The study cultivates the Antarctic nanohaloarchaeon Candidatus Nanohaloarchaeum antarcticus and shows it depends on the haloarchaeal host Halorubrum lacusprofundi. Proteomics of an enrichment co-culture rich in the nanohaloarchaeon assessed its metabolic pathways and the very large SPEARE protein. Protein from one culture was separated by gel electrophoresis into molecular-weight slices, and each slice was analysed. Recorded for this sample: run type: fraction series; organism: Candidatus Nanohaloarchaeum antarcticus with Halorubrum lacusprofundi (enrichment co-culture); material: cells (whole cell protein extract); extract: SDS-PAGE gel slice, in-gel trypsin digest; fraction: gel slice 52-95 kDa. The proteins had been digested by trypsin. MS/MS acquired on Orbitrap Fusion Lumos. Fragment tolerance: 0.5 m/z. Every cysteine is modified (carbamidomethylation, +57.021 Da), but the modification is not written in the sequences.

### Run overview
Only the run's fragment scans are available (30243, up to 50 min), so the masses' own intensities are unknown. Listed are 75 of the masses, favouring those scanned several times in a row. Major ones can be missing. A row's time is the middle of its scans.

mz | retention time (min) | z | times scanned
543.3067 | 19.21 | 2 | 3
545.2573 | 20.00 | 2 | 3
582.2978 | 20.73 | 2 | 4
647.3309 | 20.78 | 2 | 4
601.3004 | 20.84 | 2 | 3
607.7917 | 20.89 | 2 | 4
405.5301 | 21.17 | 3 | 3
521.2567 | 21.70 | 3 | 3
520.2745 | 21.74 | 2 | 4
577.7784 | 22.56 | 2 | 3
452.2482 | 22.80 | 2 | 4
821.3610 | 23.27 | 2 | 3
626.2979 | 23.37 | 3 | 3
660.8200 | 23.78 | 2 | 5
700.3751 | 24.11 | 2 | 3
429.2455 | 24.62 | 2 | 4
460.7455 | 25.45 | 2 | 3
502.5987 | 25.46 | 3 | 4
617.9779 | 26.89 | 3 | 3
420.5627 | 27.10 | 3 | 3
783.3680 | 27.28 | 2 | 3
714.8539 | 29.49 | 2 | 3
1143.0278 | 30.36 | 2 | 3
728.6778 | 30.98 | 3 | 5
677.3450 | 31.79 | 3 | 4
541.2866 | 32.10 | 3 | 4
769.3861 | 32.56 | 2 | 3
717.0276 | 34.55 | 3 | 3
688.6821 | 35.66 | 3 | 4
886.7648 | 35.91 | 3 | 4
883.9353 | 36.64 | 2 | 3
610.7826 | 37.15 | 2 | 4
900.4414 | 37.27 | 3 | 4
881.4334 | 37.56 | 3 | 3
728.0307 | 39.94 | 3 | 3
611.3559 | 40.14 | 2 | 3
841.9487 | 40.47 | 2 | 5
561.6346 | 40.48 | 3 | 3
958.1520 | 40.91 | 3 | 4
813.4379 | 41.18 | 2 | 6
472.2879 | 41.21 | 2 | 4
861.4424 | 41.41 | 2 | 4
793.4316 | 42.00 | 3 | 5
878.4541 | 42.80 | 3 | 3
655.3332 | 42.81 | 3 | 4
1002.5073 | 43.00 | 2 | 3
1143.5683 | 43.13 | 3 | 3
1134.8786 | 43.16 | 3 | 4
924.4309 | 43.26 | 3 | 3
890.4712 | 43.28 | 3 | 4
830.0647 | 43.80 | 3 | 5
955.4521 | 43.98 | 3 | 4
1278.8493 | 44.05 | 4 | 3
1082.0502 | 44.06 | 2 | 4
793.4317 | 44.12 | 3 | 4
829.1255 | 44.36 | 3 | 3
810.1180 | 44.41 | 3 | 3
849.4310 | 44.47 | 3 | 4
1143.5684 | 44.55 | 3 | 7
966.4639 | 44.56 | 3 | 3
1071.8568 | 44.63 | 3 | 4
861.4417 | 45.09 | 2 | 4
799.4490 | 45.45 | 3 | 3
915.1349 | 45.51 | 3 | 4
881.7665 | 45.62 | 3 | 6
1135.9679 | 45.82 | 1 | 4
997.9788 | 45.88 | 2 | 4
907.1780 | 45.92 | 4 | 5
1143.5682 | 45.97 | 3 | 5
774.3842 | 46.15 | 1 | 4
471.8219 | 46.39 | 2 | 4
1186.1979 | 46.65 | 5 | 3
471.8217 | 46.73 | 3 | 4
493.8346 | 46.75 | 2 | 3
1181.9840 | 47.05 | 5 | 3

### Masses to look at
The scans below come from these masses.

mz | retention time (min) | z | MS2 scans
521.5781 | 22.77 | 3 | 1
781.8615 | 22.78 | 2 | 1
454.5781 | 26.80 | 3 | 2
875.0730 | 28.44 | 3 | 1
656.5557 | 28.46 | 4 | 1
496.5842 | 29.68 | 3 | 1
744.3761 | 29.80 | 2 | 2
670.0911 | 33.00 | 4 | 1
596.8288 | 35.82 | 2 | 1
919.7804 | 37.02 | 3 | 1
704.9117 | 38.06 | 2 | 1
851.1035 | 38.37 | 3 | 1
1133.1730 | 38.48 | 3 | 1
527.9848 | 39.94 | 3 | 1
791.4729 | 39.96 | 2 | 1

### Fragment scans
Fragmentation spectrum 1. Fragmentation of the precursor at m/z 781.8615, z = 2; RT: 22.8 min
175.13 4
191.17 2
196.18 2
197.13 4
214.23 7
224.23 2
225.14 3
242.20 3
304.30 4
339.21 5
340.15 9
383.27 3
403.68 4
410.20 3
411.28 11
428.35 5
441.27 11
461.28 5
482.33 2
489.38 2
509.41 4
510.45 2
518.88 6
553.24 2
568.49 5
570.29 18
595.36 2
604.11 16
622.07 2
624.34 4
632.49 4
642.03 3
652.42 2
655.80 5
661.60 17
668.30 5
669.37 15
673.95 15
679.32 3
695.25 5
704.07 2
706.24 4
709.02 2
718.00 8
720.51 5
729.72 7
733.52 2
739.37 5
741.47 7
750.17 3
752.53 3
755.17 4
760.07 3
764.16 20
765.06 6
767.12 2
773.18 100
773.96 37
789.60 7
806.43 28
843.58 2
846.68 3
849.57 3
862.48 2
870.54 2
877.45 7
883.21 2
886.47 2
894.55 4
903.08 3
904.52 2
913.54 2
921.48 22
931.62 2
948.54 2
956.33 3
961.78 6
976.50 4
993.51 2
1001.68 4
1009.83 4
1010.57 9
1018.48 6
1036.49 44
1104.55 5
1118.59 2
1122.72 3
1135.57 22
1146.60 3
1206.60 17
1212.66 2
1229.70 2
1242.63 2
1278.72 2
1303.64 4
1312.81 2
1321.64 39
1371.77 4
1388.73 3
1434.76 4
What it could be:
- QLDAVDDHVEHER (99%)
Annotated peaks:
175.13: y1
304.30: y2
441.27: y3
570.29: y4
669.37: y5
806.43: y6
921.48: y7
461.28: y7(2+)
1036.49: y8
518.88: y8(2+)
1135.57: y9
1206.60: y10
604.11: y10(2+)
1321.64: y11
661.60: y11(2+)
1434.76: y12
718.00: y12(2+)
242.20: b2
428.35: b4
894.55: b8
993.51: b9
1388.73: b12
553.24: y4-NH3
904.52: y7-NH3
1018.48: y8-H2O
1303.64: y11-H2O
224.23: b2-H2O
225.14: b2-NH3
339.21: b3-H2O
340.15: b3-NH3
410.20: b4-H2O
411.28: b4-NH3
509.41: b5-H2O
624.34: b6-H2O
739.37: b7-H2O
877.45: b8-NH3
976.50: b9-NH3
1104.55: b10-H2O
214.23: a2
773.18: prec-H2O(2+)

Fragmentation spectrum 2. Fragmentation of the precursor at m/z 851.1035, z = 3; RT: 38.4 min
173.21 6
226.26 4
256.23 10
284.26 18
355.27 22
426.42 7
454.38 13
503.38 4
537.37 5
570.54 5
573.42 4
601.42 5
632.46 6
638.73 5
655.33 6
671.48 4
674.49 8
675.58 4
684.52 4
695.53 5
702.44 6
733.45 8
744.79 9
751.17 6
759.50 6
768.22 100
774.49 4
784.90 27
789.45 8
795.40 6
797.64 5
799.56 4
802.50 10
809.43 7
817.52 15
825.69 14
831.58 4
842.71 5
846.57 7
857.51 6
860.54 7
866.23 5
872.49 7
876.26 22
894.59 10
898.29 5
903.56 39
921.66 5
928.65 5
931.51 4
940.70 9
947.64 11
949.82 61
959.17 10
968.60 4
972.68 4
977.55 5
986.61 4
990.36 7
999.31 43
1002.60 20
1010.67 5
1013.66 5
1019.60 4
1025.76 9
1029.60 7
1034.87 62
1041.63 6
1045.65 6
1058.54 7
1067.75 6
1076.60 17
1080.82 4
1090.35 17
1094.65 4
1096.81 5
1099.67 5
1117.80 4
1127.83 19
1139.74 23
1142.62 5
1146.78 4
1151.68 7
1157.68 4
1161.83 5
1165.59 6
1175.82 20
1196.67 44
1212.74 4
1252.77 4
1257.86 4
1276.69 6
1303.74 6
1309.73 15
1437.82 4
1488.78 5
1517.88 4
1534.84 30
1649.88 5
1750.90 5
What it could be:
- TVPWAVFTDPQIGHVGLTEQEAR (99%)
Annotated peaks:
503.38: y4
632.46: y5
733.45: y6
846.57: y7
903.56: y8
1002.60: y9
1139.74: y10
1196.67: y11
1309.73: y12
655.33: y12(2+)
1437.82: y13
1534.84: y14
768.22: y14(2+)
1649.88: y15
825.69: y15(2+)
1750.90: y16
876.26: y16(2+)
949.82: y17(2+)
999.31: y18(2+)
1034.87: y19(2+)
1127.83: y20(2+)
817.52: y22(3+)
1517.88: y14-NH3
940.70: y17-H2O(2+)
537.37: b5-H2O
173.21: a2

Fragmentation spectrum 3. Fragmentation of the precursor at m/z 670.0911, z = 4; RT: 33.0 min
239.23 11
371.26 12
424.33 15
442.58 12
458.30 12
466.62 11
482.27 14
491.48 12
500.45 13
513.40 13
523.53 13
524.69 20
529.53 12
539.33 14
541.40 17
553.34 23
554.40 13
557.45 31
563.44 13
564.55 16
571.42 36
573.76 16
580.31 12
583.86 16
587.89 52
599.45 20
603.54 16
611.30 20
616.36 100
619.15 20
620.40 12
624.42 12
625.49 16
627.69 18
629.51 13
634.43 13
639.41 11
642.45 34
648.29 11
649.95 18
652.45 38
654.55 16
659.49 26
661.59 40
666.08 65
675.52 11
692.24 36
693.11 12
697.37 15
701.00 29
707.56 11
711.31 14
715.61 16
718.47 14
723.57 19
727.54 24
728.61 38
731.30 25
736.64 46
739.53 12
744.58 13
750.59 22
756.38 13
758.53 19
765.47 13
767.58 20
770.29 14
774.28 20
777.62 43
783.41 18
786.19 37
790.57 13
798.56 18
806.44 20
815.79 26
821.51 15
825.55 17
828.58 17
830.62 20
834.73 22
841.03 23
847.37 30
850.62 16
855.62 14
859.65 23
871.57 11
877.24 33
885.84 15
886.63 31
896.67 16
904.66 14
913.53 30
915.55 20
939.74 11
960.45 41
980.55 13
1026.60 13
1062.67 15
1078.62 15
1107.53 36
What it could be:
- SEDRTEELFVAFATRPAAGNRPSR (98%)
Annotated peaks:
629.51: y5
828.58: y8
627.69: y12(2+)
701.00: y13(2+)
736.64: y14(2+)
786.19: y15(2+)
859.65: y16(2+)
980.55: y18(2+)
847.37: b7
424.33: b7(2+)
960.45: b8
1107.53: b9
877.24: b15(2+)

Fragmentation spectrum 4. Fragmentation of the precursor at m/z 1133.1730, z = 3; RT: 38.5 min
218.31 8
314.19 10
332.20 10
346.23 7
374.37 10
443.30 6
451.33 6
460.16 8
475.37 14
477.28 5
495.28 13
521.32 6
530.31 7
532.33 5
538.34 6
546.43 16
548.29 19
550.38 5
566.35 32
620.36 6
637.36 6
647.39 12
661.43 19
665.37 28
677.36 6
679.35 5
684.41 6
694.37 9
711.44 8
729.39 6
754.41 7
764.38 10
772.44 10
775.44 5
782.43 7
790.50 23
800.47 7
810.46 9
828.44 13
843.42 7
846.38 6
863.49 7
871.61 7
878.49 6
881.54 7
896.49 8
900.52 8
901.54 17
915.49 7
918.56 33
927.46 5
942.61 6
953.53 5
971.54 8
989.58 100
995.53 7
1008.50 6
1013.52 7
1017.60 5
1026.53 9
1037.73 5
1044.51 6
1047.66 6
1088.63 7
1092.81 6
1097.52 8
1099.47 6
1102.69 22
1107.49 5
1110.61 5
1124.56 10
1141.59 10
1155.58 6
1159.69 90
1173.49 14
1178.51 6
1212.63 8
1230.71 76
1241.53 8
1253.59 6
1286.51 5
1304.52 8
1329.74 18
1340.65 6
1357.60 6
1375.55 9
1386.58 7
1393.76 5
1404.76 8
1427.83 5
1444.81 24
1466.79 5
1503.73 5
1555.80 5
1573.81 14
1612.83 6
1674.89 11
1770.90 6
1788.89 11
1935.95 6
What it could be:
- DSEYAVYSEEMASFNTEDVAGIAQEDATGVAK (99%)
Annotated peaks:
218.31: y2
374.37: y4
475.37: y5
546.43: y6
661.43: y7
790.50: y8
918.56: y9
460.16: y9(2+)
989.58: y10
1102.69: y11
1159.69: y12
1230.71: y13
1329.74: y14
1444.81: y15
1573.81: y16
1674.89: y17
1788.89: y18
1935.95: y19
1047.66: y21(2+)
332.20: b3
495.28: b4
566.35: b5
665.37: b6
828.44: b7
915.49: b8
1044.51: b9
1173.49: b10
1304.52: b11
1375.55: b12
772.44: y8-H2O
900.52: y9-H2O
901.54: y9-NH3
971.54: y10-H2O
1141.59: y12-H2O
1212.63: y13-H2O
1427.83: y15-NH3
1555.80: y16-H2O
1770.90: y18-H2O
314.19: b3-H2O
477.28: b4-H2O
548.29: b5-H2O
647.39: b6-H2O
810.46: b7-H2O
1026.53: b9-H2O
1155.58: b10-H2O
1286.51: b11-H2O
1357.60: b12-H2O
1503.73: b28-H2O(2+)
538.34: a5
637.36: a6
800.47: a7

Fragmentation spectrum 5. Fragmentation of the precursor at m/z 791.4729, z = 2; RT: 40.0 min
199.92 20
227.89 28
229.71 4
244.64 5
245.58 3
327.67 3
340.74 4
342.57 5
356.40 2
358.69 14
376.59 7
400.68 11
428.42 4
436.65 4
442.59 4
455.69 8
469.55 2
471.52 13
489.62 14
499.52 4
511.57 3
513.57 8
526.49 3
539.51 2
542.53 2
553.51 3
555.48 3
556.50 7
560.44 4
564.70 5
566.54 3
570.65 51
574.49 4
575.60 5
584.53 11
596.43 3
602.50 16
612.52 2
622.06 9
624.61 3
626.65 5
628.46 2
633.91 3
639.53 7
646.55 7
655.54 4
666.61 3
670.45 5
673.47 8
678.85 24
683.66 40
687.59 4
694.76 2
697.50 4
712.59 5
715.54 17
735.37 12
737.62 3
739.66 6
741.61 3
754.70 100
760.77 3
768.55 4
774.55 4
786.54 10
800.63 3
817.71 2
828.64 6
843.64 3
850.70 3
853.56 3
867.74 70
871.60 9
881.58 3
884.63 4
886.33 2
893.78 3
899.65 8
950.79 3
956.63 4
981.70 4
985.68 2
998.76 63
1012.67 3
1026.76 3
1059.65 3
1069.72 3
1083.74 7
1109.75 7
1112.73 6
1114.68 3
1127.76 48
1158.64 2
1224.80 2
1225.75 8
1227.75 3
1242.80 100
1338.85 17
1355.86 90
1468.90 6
What it could be:
- LLLDEMIALGIRPK (99%)
Annotated peaks:
400.68: y3
513.57: y4
570.65: y5
683.66: y6
754.70: y7
867.74: y8
998.76: y9
1127.76: y10
1242.80: y11
622.06: y11(2+)
1355.86: y12
678.85: y12(2+)
1468.90: y13
735.37: y13(2+)
584.53: b5
715.54: b6
828.64: b7
899.65: b8
1012.67: b9
1069.72: b10
1338.85: b12
553.51: y5-NH3
666.61: y6-NH3
737.62: y7-NH3
850.70: y8-NH3
981.70: y9-NH3
1109.75: y10-H2O
1224.80: y11-H2O
566.54: b5-H2O
697.50: b6-H2O
881.58: b8-H2O
556.50: a5
687.59: a6
871.60: a8

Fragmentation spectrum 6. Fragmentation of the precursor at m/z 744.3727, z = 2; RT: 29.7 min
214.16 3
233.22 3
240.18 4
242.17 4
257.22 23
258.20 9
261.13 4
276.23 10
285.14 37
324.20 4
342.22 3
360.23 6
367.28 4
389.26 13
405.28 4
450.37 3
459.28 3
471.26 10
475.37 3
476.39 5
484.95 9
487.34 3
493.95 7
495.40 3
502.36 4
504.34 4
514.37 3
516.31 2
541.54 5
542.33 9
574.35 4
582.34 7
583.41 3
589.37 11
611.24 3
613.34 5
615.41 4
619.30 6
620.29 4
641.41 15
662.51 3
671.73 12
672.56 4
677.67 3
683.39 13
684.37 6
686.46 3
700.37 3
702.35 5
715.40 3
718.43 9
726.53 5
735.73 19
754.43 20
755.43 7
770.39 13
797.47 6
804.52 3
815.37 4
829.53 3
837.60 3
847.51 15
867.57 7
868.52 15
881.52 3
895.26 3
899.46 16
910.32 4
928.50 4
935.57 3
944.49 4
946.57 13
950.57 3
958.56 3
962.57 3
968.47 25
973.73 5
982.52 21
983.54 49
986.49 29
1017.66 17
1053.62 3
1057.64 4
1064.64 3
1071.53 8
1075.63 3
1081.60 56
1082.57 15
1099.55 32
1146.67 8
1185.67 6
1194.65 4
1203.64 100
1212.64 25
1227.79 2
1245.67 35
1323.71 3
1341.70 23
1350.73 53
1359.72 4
What it could be:
- HFGEAVEESIIEK (99%)
Annotated peaks:
276.23: y2
389.26: y3
502.36: y4
589.37: y5
718.43: y6
847.51: y7
946.57: y8
1017.66: y9
1146.67: y10
1203.64: y11
1350.73: y12
285.14: b2
342.22: b3
471.26: b4
542.33: b5
641.41: b6
770.39: b7
899.46: b8
986.49: b9
1099.55: b10
1212.64: b11
1341.70: b12
700.37: y6-H2O
829.53: y7-H2O
928.50: y8-H2O
1185.67: y11-H2O
324.20: b3-H2O
881.52: b8-H2O
968.47: b9-H2O
1081.60: b10-H2O
1194.65: b11-H2O
1323.71: b12-H2O
257.22: a2
514.37: a5
613.34: a6
1071.53: a10
735.73: prec-H2O(2+)
1082.57: b10-H2O iso1

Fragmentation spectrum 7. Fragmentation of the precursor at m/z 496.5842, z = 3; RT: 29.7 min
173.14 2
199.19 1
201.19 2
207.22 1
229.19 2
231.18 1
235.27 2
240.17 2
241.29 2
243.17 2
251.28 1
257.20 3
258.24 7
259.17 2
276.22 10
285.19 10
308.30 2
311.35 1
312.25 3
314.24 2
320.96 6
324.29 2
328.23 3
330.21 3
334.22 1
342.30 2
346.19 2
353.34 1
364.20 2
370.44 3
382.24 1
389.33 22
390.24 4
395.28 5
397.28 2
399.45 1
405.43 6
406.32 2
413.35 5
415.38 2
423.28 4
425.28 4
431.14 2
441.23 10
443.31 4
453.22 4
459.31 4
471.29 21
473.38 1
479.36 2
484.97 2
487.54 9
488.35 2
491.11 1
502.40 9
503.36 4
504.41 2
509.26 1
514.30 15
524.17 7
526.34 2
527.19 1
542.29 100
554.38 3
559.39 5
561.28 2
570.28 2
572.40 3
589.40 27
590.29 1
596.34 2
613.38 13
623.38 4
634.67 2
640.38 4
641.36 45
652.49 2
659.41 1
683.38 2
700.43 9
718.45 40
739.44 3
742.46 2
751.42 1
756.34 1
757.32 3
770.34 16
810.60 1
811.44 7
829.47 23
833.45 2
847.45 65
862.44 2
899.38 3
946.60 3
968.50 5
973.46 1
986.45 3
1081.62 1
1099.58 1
The same neutral mass as scan 6, in a different charge state and at about the same time. Recurring here: scan 6's b9, y2, y3, y4, y5, y6, y7 and y8.
What it could be:
- HFGEAVEESIIEK (99%)
Annotated peaks:
276.22: y2
389.33: y3
502.40: y4
589.40: y5
718.45: y6
847.45: y7
946.60: y8
285.19: b2
342.30: b3
471.29: b4
542.29: b5
641.36: b6
770.34: b7
899.38: b8
986.45: b9
258.24: y2-H2O
572.40: y5-NH3
700.43: y6-H2O
829.47: y7-H2O
453.22: b4-H2O
623.38: b6-H2O
441.23: b8-H2O(2+)
968.50: b9-H2O
257.20: a2
514.30: a5
613.38: a6
390.24: y3 iso1
590.29: y5 iso1

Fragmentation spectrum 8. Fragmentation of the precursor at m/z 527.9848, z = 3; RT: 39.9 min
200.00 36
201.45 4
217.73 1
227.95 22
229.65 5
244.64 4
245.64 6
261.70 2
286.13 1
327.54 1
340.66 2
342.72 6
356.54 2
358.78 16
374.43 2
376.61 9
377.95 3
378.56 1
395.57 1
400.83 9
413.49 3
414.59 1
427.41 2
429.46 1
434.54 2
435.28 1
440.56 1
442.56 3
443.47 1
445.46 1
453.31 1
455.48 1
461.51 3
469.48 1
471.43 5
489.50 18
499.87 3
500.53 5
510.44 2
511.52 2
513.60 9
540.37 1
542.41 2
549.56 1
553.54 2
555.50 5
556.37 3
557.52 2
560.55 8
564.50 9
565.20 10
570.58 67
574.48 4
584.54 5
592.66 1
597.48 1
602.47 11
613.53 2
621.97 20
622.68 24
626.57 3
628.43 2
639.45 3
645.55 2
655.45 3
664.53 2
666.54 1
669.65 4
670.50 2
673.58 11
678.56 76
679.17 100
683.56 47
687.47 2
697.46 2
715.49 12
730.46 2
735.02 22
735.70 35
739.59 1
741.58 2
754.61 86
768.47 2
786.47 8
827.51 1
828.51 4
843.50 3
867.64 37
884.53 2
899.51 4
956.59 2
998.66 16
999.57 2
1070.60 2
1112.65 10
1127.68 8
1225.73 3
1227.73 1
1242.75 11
The same neutral mass as scan 5, in a different charge state and at about the same time. Recurring here: that scan's y7, y8, y9, y10, y11, y11(2+), y12(2+) and y13(2+).
What it could be:
- LLLDEMIALGIRPK (99%)
Annotated peaks:
513.60: y4
570.58: y5
683.56: y6
754.61: y7
377.95: y7(2+)
867.64: y8
434.54: y8(2+)
998.66: y9
499.87: y9(2+)
1127.68: y10
564.50: y10(2+)
376.61: y10(3+)
1242.75: y11
621.97: y11(2+)
678.56: y12(2+)
735.02: y13(2+)
584.54: b5
715.49: b6
828.51: b7
899.51: b8
555.50: y10-H2O(2+)
1225.73: y11-NH3
999.57: y9 iso1

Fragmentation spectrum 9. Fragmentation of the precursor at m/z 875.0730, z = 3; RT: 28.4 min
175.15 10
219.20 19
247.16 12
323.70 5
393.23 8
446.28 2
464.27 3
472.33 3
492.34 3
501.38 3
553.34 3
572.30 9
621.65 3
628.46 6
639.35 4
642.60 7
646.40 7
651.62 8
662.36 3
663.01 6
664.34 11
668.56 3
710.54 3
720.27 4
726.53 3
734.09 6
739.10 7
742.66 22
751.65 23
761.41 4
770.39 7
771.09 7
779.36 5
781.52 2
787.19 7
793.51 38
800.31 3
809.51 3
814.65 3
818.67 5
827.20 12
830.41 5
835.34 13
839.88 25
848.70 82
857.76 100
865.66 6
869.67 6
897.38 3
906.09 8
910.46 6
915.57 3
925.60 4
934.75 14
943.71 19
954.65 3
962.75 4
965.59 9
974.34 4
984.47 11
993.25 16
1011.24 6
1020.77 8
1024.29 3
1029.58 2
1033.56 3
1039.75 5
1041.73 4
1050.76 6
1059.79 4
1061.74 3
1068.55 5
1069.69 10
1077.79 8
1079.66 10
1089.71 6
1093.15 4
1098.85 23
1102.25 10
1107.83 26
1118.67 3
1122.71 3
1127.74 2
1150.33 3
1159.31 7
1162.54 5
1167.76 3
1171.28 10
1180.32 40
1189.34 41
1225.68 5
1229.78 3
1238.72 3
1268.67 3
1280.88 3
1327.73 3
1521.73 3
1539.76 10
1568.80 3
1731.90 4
What it could be:
- FVYGGDVGDPDAEPSRLSDAERDR (99%)
Annotated peaks:
175.15: y1
446.28: y3
646.40: y5
761.41: y6
651.62: y11(2+)
751.65: y13(2+)
857.76: y15(2+)
572.30: y15(3+)
943.71: y17(2+)
993.25: y18(2+)
1050.76: y19(2+)
1107.83: y21(2+)
1189.34: y22(2+)
793.51: y22(3+)
1238.72: y23(2+)
247.16: b2
639.35: b6
910.46: b9
1089.71: b21(2+)
1167.76: b22(2+)
830.41: y7-H2O
742.66: y13-H2O(2+)
906.09: y16-H2O(2+)
1180.32: y22-H2O(2+)
219.20: a2
848.70: y7 or y15-H2O(2+)
1098.85: y21-H2O(2+) or y21-NH3(2+)

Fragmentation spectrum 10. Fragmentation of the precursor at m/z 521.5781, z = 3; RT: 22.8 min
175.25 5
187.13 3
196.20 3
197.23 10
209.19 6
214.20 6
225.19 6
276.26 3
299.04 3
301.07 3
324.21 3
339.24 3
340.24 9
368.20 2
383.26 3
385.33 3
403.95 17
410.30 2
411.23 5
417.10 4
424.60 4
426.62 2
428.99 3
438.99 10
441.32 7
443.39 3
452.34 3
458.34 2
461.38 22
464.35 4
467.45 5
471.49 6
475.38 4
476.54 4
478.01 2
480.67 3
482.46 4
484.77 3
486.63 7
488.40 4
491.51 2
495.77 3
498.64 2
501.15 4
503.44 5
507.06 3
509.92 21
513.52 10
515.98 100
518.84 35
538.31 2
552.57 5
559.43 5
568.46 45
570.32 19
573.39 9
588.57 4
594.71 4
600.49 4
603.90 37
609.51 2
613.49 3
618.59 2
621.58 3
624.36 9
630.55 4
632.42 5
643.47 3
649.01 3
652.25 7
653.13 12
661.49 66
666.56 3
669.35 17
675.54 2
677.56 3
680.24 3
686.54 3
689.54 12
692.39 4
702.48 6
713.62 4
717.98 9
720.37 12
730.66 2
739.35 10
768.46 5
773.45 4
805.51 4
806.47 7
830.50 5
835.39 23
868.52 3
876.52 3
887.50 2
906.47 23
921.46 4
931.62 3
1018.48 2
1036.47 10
The same neutral mass as scan 1, in a different charge state and at about the same time. Recurring here: that scan's y6, y7, y7(2+), y8, y8(2+), y10(2+), y11(2+) and y12(2+).
What it could be:
- QLDAVDDHVEHER (99%)
Annotated peaks:
175.25: y1
570.32: y4
669.35: y5
806.47: y6
403.95: y6(2+)
921.46: y7
461.38: y7(2+)
1036.47: y8
518.84: y8(2+)
568.46: y9(2+)
603.90: y10(2+)
661.49: y11(2+)
717.98: y12(2+)
509.92: y8-H2O(2+)
624.36: b6-H2O
739.35: b7-H2O
438.99: b8-H2O(2+)
214.20: a2
340.24: b3-NH3 or y8-H2O(3+)
515.98: prec-H2O(3+)

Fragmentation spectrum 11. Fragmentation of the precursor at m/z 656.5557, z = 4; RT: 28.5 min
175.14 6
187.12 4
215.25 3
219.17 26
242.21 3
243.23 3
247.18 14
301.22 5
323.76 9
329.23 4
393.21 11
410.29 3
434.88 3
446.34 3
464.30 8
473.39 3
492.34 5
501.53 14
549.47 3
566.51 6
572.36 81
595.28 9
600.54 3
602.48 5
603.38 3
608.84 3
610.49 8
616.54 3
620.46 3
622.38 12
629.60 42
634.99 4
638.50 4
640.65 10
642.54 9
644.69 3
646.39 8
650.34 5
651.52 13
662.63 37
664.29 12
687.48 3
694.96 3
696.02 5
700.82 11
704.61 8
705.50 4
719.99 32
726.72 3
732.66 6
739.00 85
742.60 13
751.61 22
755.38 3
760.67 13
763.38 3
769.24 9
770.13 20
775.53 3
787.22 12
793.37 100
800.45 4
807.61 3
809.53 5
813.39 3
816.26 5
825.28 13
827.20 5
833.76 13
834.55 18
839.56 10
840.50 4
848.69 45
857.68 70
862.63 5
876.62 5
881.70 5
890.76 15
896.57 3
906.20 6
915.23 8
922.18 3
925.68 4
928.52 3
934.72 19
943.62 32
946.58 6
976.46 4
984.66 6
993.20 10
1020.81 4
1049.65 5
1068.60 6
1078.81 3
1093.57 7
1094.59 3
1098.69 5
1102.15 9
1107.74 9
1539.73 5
The same neutral mass as scan 9, at another charge and at about the same time. The peaks in common include scan 9's y11(2+), y13(2+), y15(2+), y15(3+), y17(2+), y18(2+), y21(2+) and y22(3+).
What it could be:
- FVYGGDVGDPDAEPSRLSDAERDR (99%)
Annotated peaks:
175.14: y1
446.34: y3
646.39: y5
323.76: y5(2+)
651.52: y11(2+)
751.61: y13(2+)
501.53: y13(3+)
857.68: y15(2+)
572.36: y15(3+)
943.62: y17(2+)
629.60: y17(3+)
993.20: y18(2+)
662.63: y18(3+)
700.82: y19(3+)
719.99: y20(3+)
1107.74: y21(2+)
739.00: y21(3+)
793.37: y22(3+)
247.18: b2
410.29: b3
742.60: y13-H2O(2+)
934.72: y17-H2O(2+)
219.17: a2
848.69: y7 or y15-H2O(2+)

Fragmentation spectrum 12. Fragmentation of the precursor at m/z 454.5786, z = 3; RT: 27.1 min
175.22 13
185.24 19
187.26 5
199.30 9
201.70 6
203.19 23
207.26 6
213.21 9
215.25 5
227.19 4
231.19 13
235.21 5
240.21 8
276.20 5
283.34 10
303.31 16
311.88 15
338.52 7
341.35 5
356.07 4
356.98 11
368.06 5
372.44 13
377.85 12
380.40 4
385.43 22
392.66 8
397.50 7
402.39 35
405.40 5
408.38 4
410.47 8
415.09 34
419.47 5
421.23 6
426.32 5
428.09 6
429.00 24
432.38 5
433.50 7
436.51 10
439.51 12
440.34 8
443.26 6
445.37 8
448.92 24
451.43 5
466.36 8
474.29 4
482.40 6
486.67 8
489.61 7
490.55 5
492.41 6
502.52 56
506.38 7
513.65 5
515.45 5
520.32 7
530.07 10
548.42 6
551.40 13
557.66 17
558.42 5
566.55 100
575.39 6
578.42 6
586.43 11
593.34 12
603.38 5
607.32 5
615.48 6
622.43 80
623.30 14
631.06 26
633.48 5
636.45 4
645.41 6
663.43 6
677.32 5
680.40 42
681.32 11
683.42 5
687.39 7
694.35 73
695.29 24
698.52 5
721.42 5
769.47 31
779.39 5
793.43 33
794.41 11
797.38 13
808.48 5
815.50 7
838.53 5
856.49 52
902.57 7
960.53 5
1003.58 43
What it could be:
- TEKFSFGYVKR (99%)
Annotated peaks:
175.22: y1
303.31: y2
402.39: y3
283.34: y4(2+)
622.43: y5
311.88: y5(2+)
769.47: y6
385.43: y6(2+)
856.49: y7
429.00: y7(2+)
1003.58: y8
502.52: y8(2+)
566.55: y9(2+)
631.06: y10(2+)
231.19: b2
506.38: b4
593.34: b5
797.38: b7
960.53: b8
548.42: y4-NH3
213.21: b2-H2O
575.39: b5-H2O
779.39: b7-H2O
203.19: a2
448.92: prec-H2O(3+)
623.30: y5 iso1

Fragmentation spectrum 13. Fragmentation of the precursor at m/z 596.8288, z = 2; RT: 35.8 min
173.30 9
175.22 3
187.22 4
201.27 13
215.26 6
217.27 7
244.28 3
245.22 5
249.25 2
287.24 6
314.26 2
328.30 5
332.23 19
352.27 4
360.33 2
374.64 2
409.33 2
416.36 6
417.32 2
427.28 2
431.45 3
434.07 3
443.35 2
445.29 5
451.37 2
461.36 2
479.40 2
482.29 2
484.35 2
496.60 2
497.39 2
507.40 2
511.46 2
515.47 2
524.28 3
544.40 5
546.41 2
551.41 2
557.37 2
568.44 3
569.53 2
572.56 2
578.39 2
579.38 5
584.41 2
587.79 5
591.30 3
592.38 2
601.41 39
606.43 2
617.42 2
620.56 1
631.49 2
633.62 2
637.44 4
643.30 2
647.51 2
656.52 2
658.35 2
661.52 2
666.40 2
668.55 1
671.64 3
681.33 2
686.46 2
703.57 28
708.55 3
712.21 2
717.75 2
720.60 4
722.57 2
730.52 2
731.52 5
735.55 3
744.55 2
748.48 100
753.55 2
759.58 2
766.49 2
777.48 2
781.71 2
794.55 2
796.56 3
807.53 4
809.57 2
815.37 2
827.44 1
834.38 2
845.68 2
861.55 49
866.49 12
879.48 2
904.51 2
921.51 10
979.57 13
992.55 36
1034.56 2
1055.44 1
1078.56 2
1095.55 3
What it could be:
- SLMIFGQGAIR (99%)
Annotated peaks:
175.22: y1
416.36: y4
544.40: y5
601.41: y6
748.48: y7
861.55: y8
431.45: y8(2+)
992.55: y9
201.27: b2
332.23: b3
445.29: b4
777.48: b7
731.52: y7-NH3
427.28: b4-H2O
631.49: b6-H2O
173.30: a2

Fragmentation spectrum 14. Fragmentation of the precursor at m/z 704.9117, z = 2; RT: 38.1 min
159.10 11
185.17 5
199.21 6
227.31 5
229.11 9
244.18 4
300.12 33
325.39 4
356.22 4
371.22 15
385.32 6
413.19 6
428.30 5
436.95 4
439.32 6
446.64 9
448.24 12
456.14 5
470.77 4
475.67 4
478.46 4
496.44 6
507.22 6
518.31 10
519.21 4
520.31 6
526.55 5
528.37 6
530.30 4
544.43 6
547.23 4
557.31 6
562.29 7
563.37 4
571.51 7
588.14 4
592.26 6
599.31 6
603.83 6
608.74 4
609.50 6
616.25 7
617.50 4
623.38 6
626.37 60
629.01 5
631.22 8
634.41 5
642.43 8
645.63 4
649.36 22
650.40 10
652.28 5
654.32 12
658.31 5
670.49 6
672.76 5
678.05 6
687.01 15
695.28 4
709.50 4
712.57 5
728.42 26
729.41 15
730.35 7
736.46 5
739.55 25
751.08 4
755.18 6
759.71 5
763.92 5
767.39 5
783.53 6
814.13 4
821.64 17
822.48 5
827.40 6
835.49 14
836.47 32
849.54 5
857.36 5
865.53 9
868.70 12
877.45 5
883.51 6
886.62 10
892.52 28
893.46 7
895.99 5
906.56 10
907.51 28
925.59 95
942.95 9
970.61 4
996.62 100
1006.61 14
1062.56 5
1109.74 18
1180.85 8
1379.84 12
What it could be:
- IDALAGELPGLALR (99%)
Annotated peaks:
626.37: y6
739.55: y7
868.70: y8
925.59: y9
996.62: y10
1109.74: y11
1180.85: y12
229.11: b2
300.12: b3
413.19: b4
670.49: b7
783.53: b8
609.50: y6-NH3
907.51: y9-H2O
652.28: b7-H2O
385.32: a4
642.43: a7

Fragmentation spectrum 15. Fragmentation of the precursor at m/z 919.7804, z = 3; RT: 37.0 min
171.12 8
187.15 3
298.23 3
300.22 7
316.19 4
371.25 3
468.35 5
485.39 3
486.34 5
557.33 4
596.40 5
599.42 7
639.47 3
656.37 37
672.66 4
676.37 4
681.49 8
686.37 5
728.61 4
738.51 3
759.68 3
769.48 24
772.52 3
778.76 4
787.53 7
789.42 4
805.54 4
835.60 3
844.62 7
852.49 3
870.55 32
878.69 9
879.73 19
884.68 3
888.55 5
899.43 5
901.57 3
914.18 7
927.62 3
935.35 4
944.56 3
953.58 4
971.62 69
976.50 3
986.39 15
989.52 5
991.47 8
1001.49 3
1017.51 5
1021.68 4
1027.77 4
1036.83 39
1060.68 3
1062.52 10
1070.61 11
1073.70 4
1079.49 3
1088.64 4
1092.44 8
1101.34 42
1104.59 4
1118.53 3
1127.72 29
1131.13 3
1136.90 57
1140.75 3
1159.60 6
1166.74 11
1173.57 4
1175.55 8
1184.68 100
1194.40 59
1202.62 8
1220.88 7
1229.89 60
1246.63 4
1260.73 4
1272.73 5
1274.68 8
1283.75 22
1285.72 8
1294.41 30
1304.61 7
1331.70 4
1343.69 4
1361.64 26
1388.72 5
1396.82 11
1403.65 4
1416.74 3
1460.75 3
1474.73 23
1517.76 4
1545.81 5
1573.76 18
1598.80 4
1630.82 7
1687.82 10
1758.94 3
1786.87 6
What it could be:
- GLEADAETESRSDLVGGVTTIGNYFR (99%)
Annotated peaks:
485.39: y3
599.42: y4
656.37: y5
769.48: y6
870.55: y7
971.62: y8
1070.61: y9
1127.72: y10
1184.68: y11
1283.75: y12
1396.82: y13
1598.80: y15
1036.83: y19(2+)
1101.34: y20(2+)
1136.90: y21(2+)
1194.40: y22(2+)
1229.89: y23(2+)
1294.41: y24(2+)
171.12: b2
300.22: b3
371.25: b4
557.33: b6
686.37: b7
1159.60: b11
1246.63: b12
1361.64: b13
681.49: b13(2+)
1474.73: b14
1573.76: b15
1630.82: b16
1687.82: b17
844.62: b17(2+)
1786.87: b18
944.56: b19(2+)
852.49: y7-H2O
953.58: y8-H2O
1166.74: y11-H2O

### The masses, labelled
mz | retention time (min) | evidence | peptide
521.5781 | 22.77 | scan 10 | QLDAVDDHVEHER
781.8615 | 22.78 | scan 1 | QLDAVDDHVEHER
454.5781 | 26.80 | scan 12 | TEKFSFGYVKR
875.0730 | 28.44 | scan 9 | FVYGGDVGDPDAEPSRLSDAERDR
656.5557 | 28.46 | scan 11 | FVYGGDVGDPDAEPSRLSDAERDR
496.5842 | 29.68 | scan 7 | HFGEAVEESIIEK
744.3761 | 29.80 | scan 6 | HFGEAVEESIIEK
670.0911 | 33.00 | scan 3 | SEDRTEELFVAFATRPAAGNRPSR
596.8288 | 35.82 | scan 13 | SLMIFGQGAIR
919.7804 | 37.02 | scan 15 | GLEADAETESRSDLVGGVTTIGNYFR
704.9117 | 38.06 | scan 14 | IDALAGELPGLALR
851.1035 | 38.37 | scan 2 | TVPWAVFTDPQIGHVGLTEQEAR
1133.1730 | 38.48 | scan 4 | DSEYAVYSEEMASFNTEDVAGIAQEDATGVAK
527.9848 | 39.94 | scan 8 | LLLDEMIALGIRPK
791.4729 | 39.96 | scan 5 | LLLDEMIALGIRPK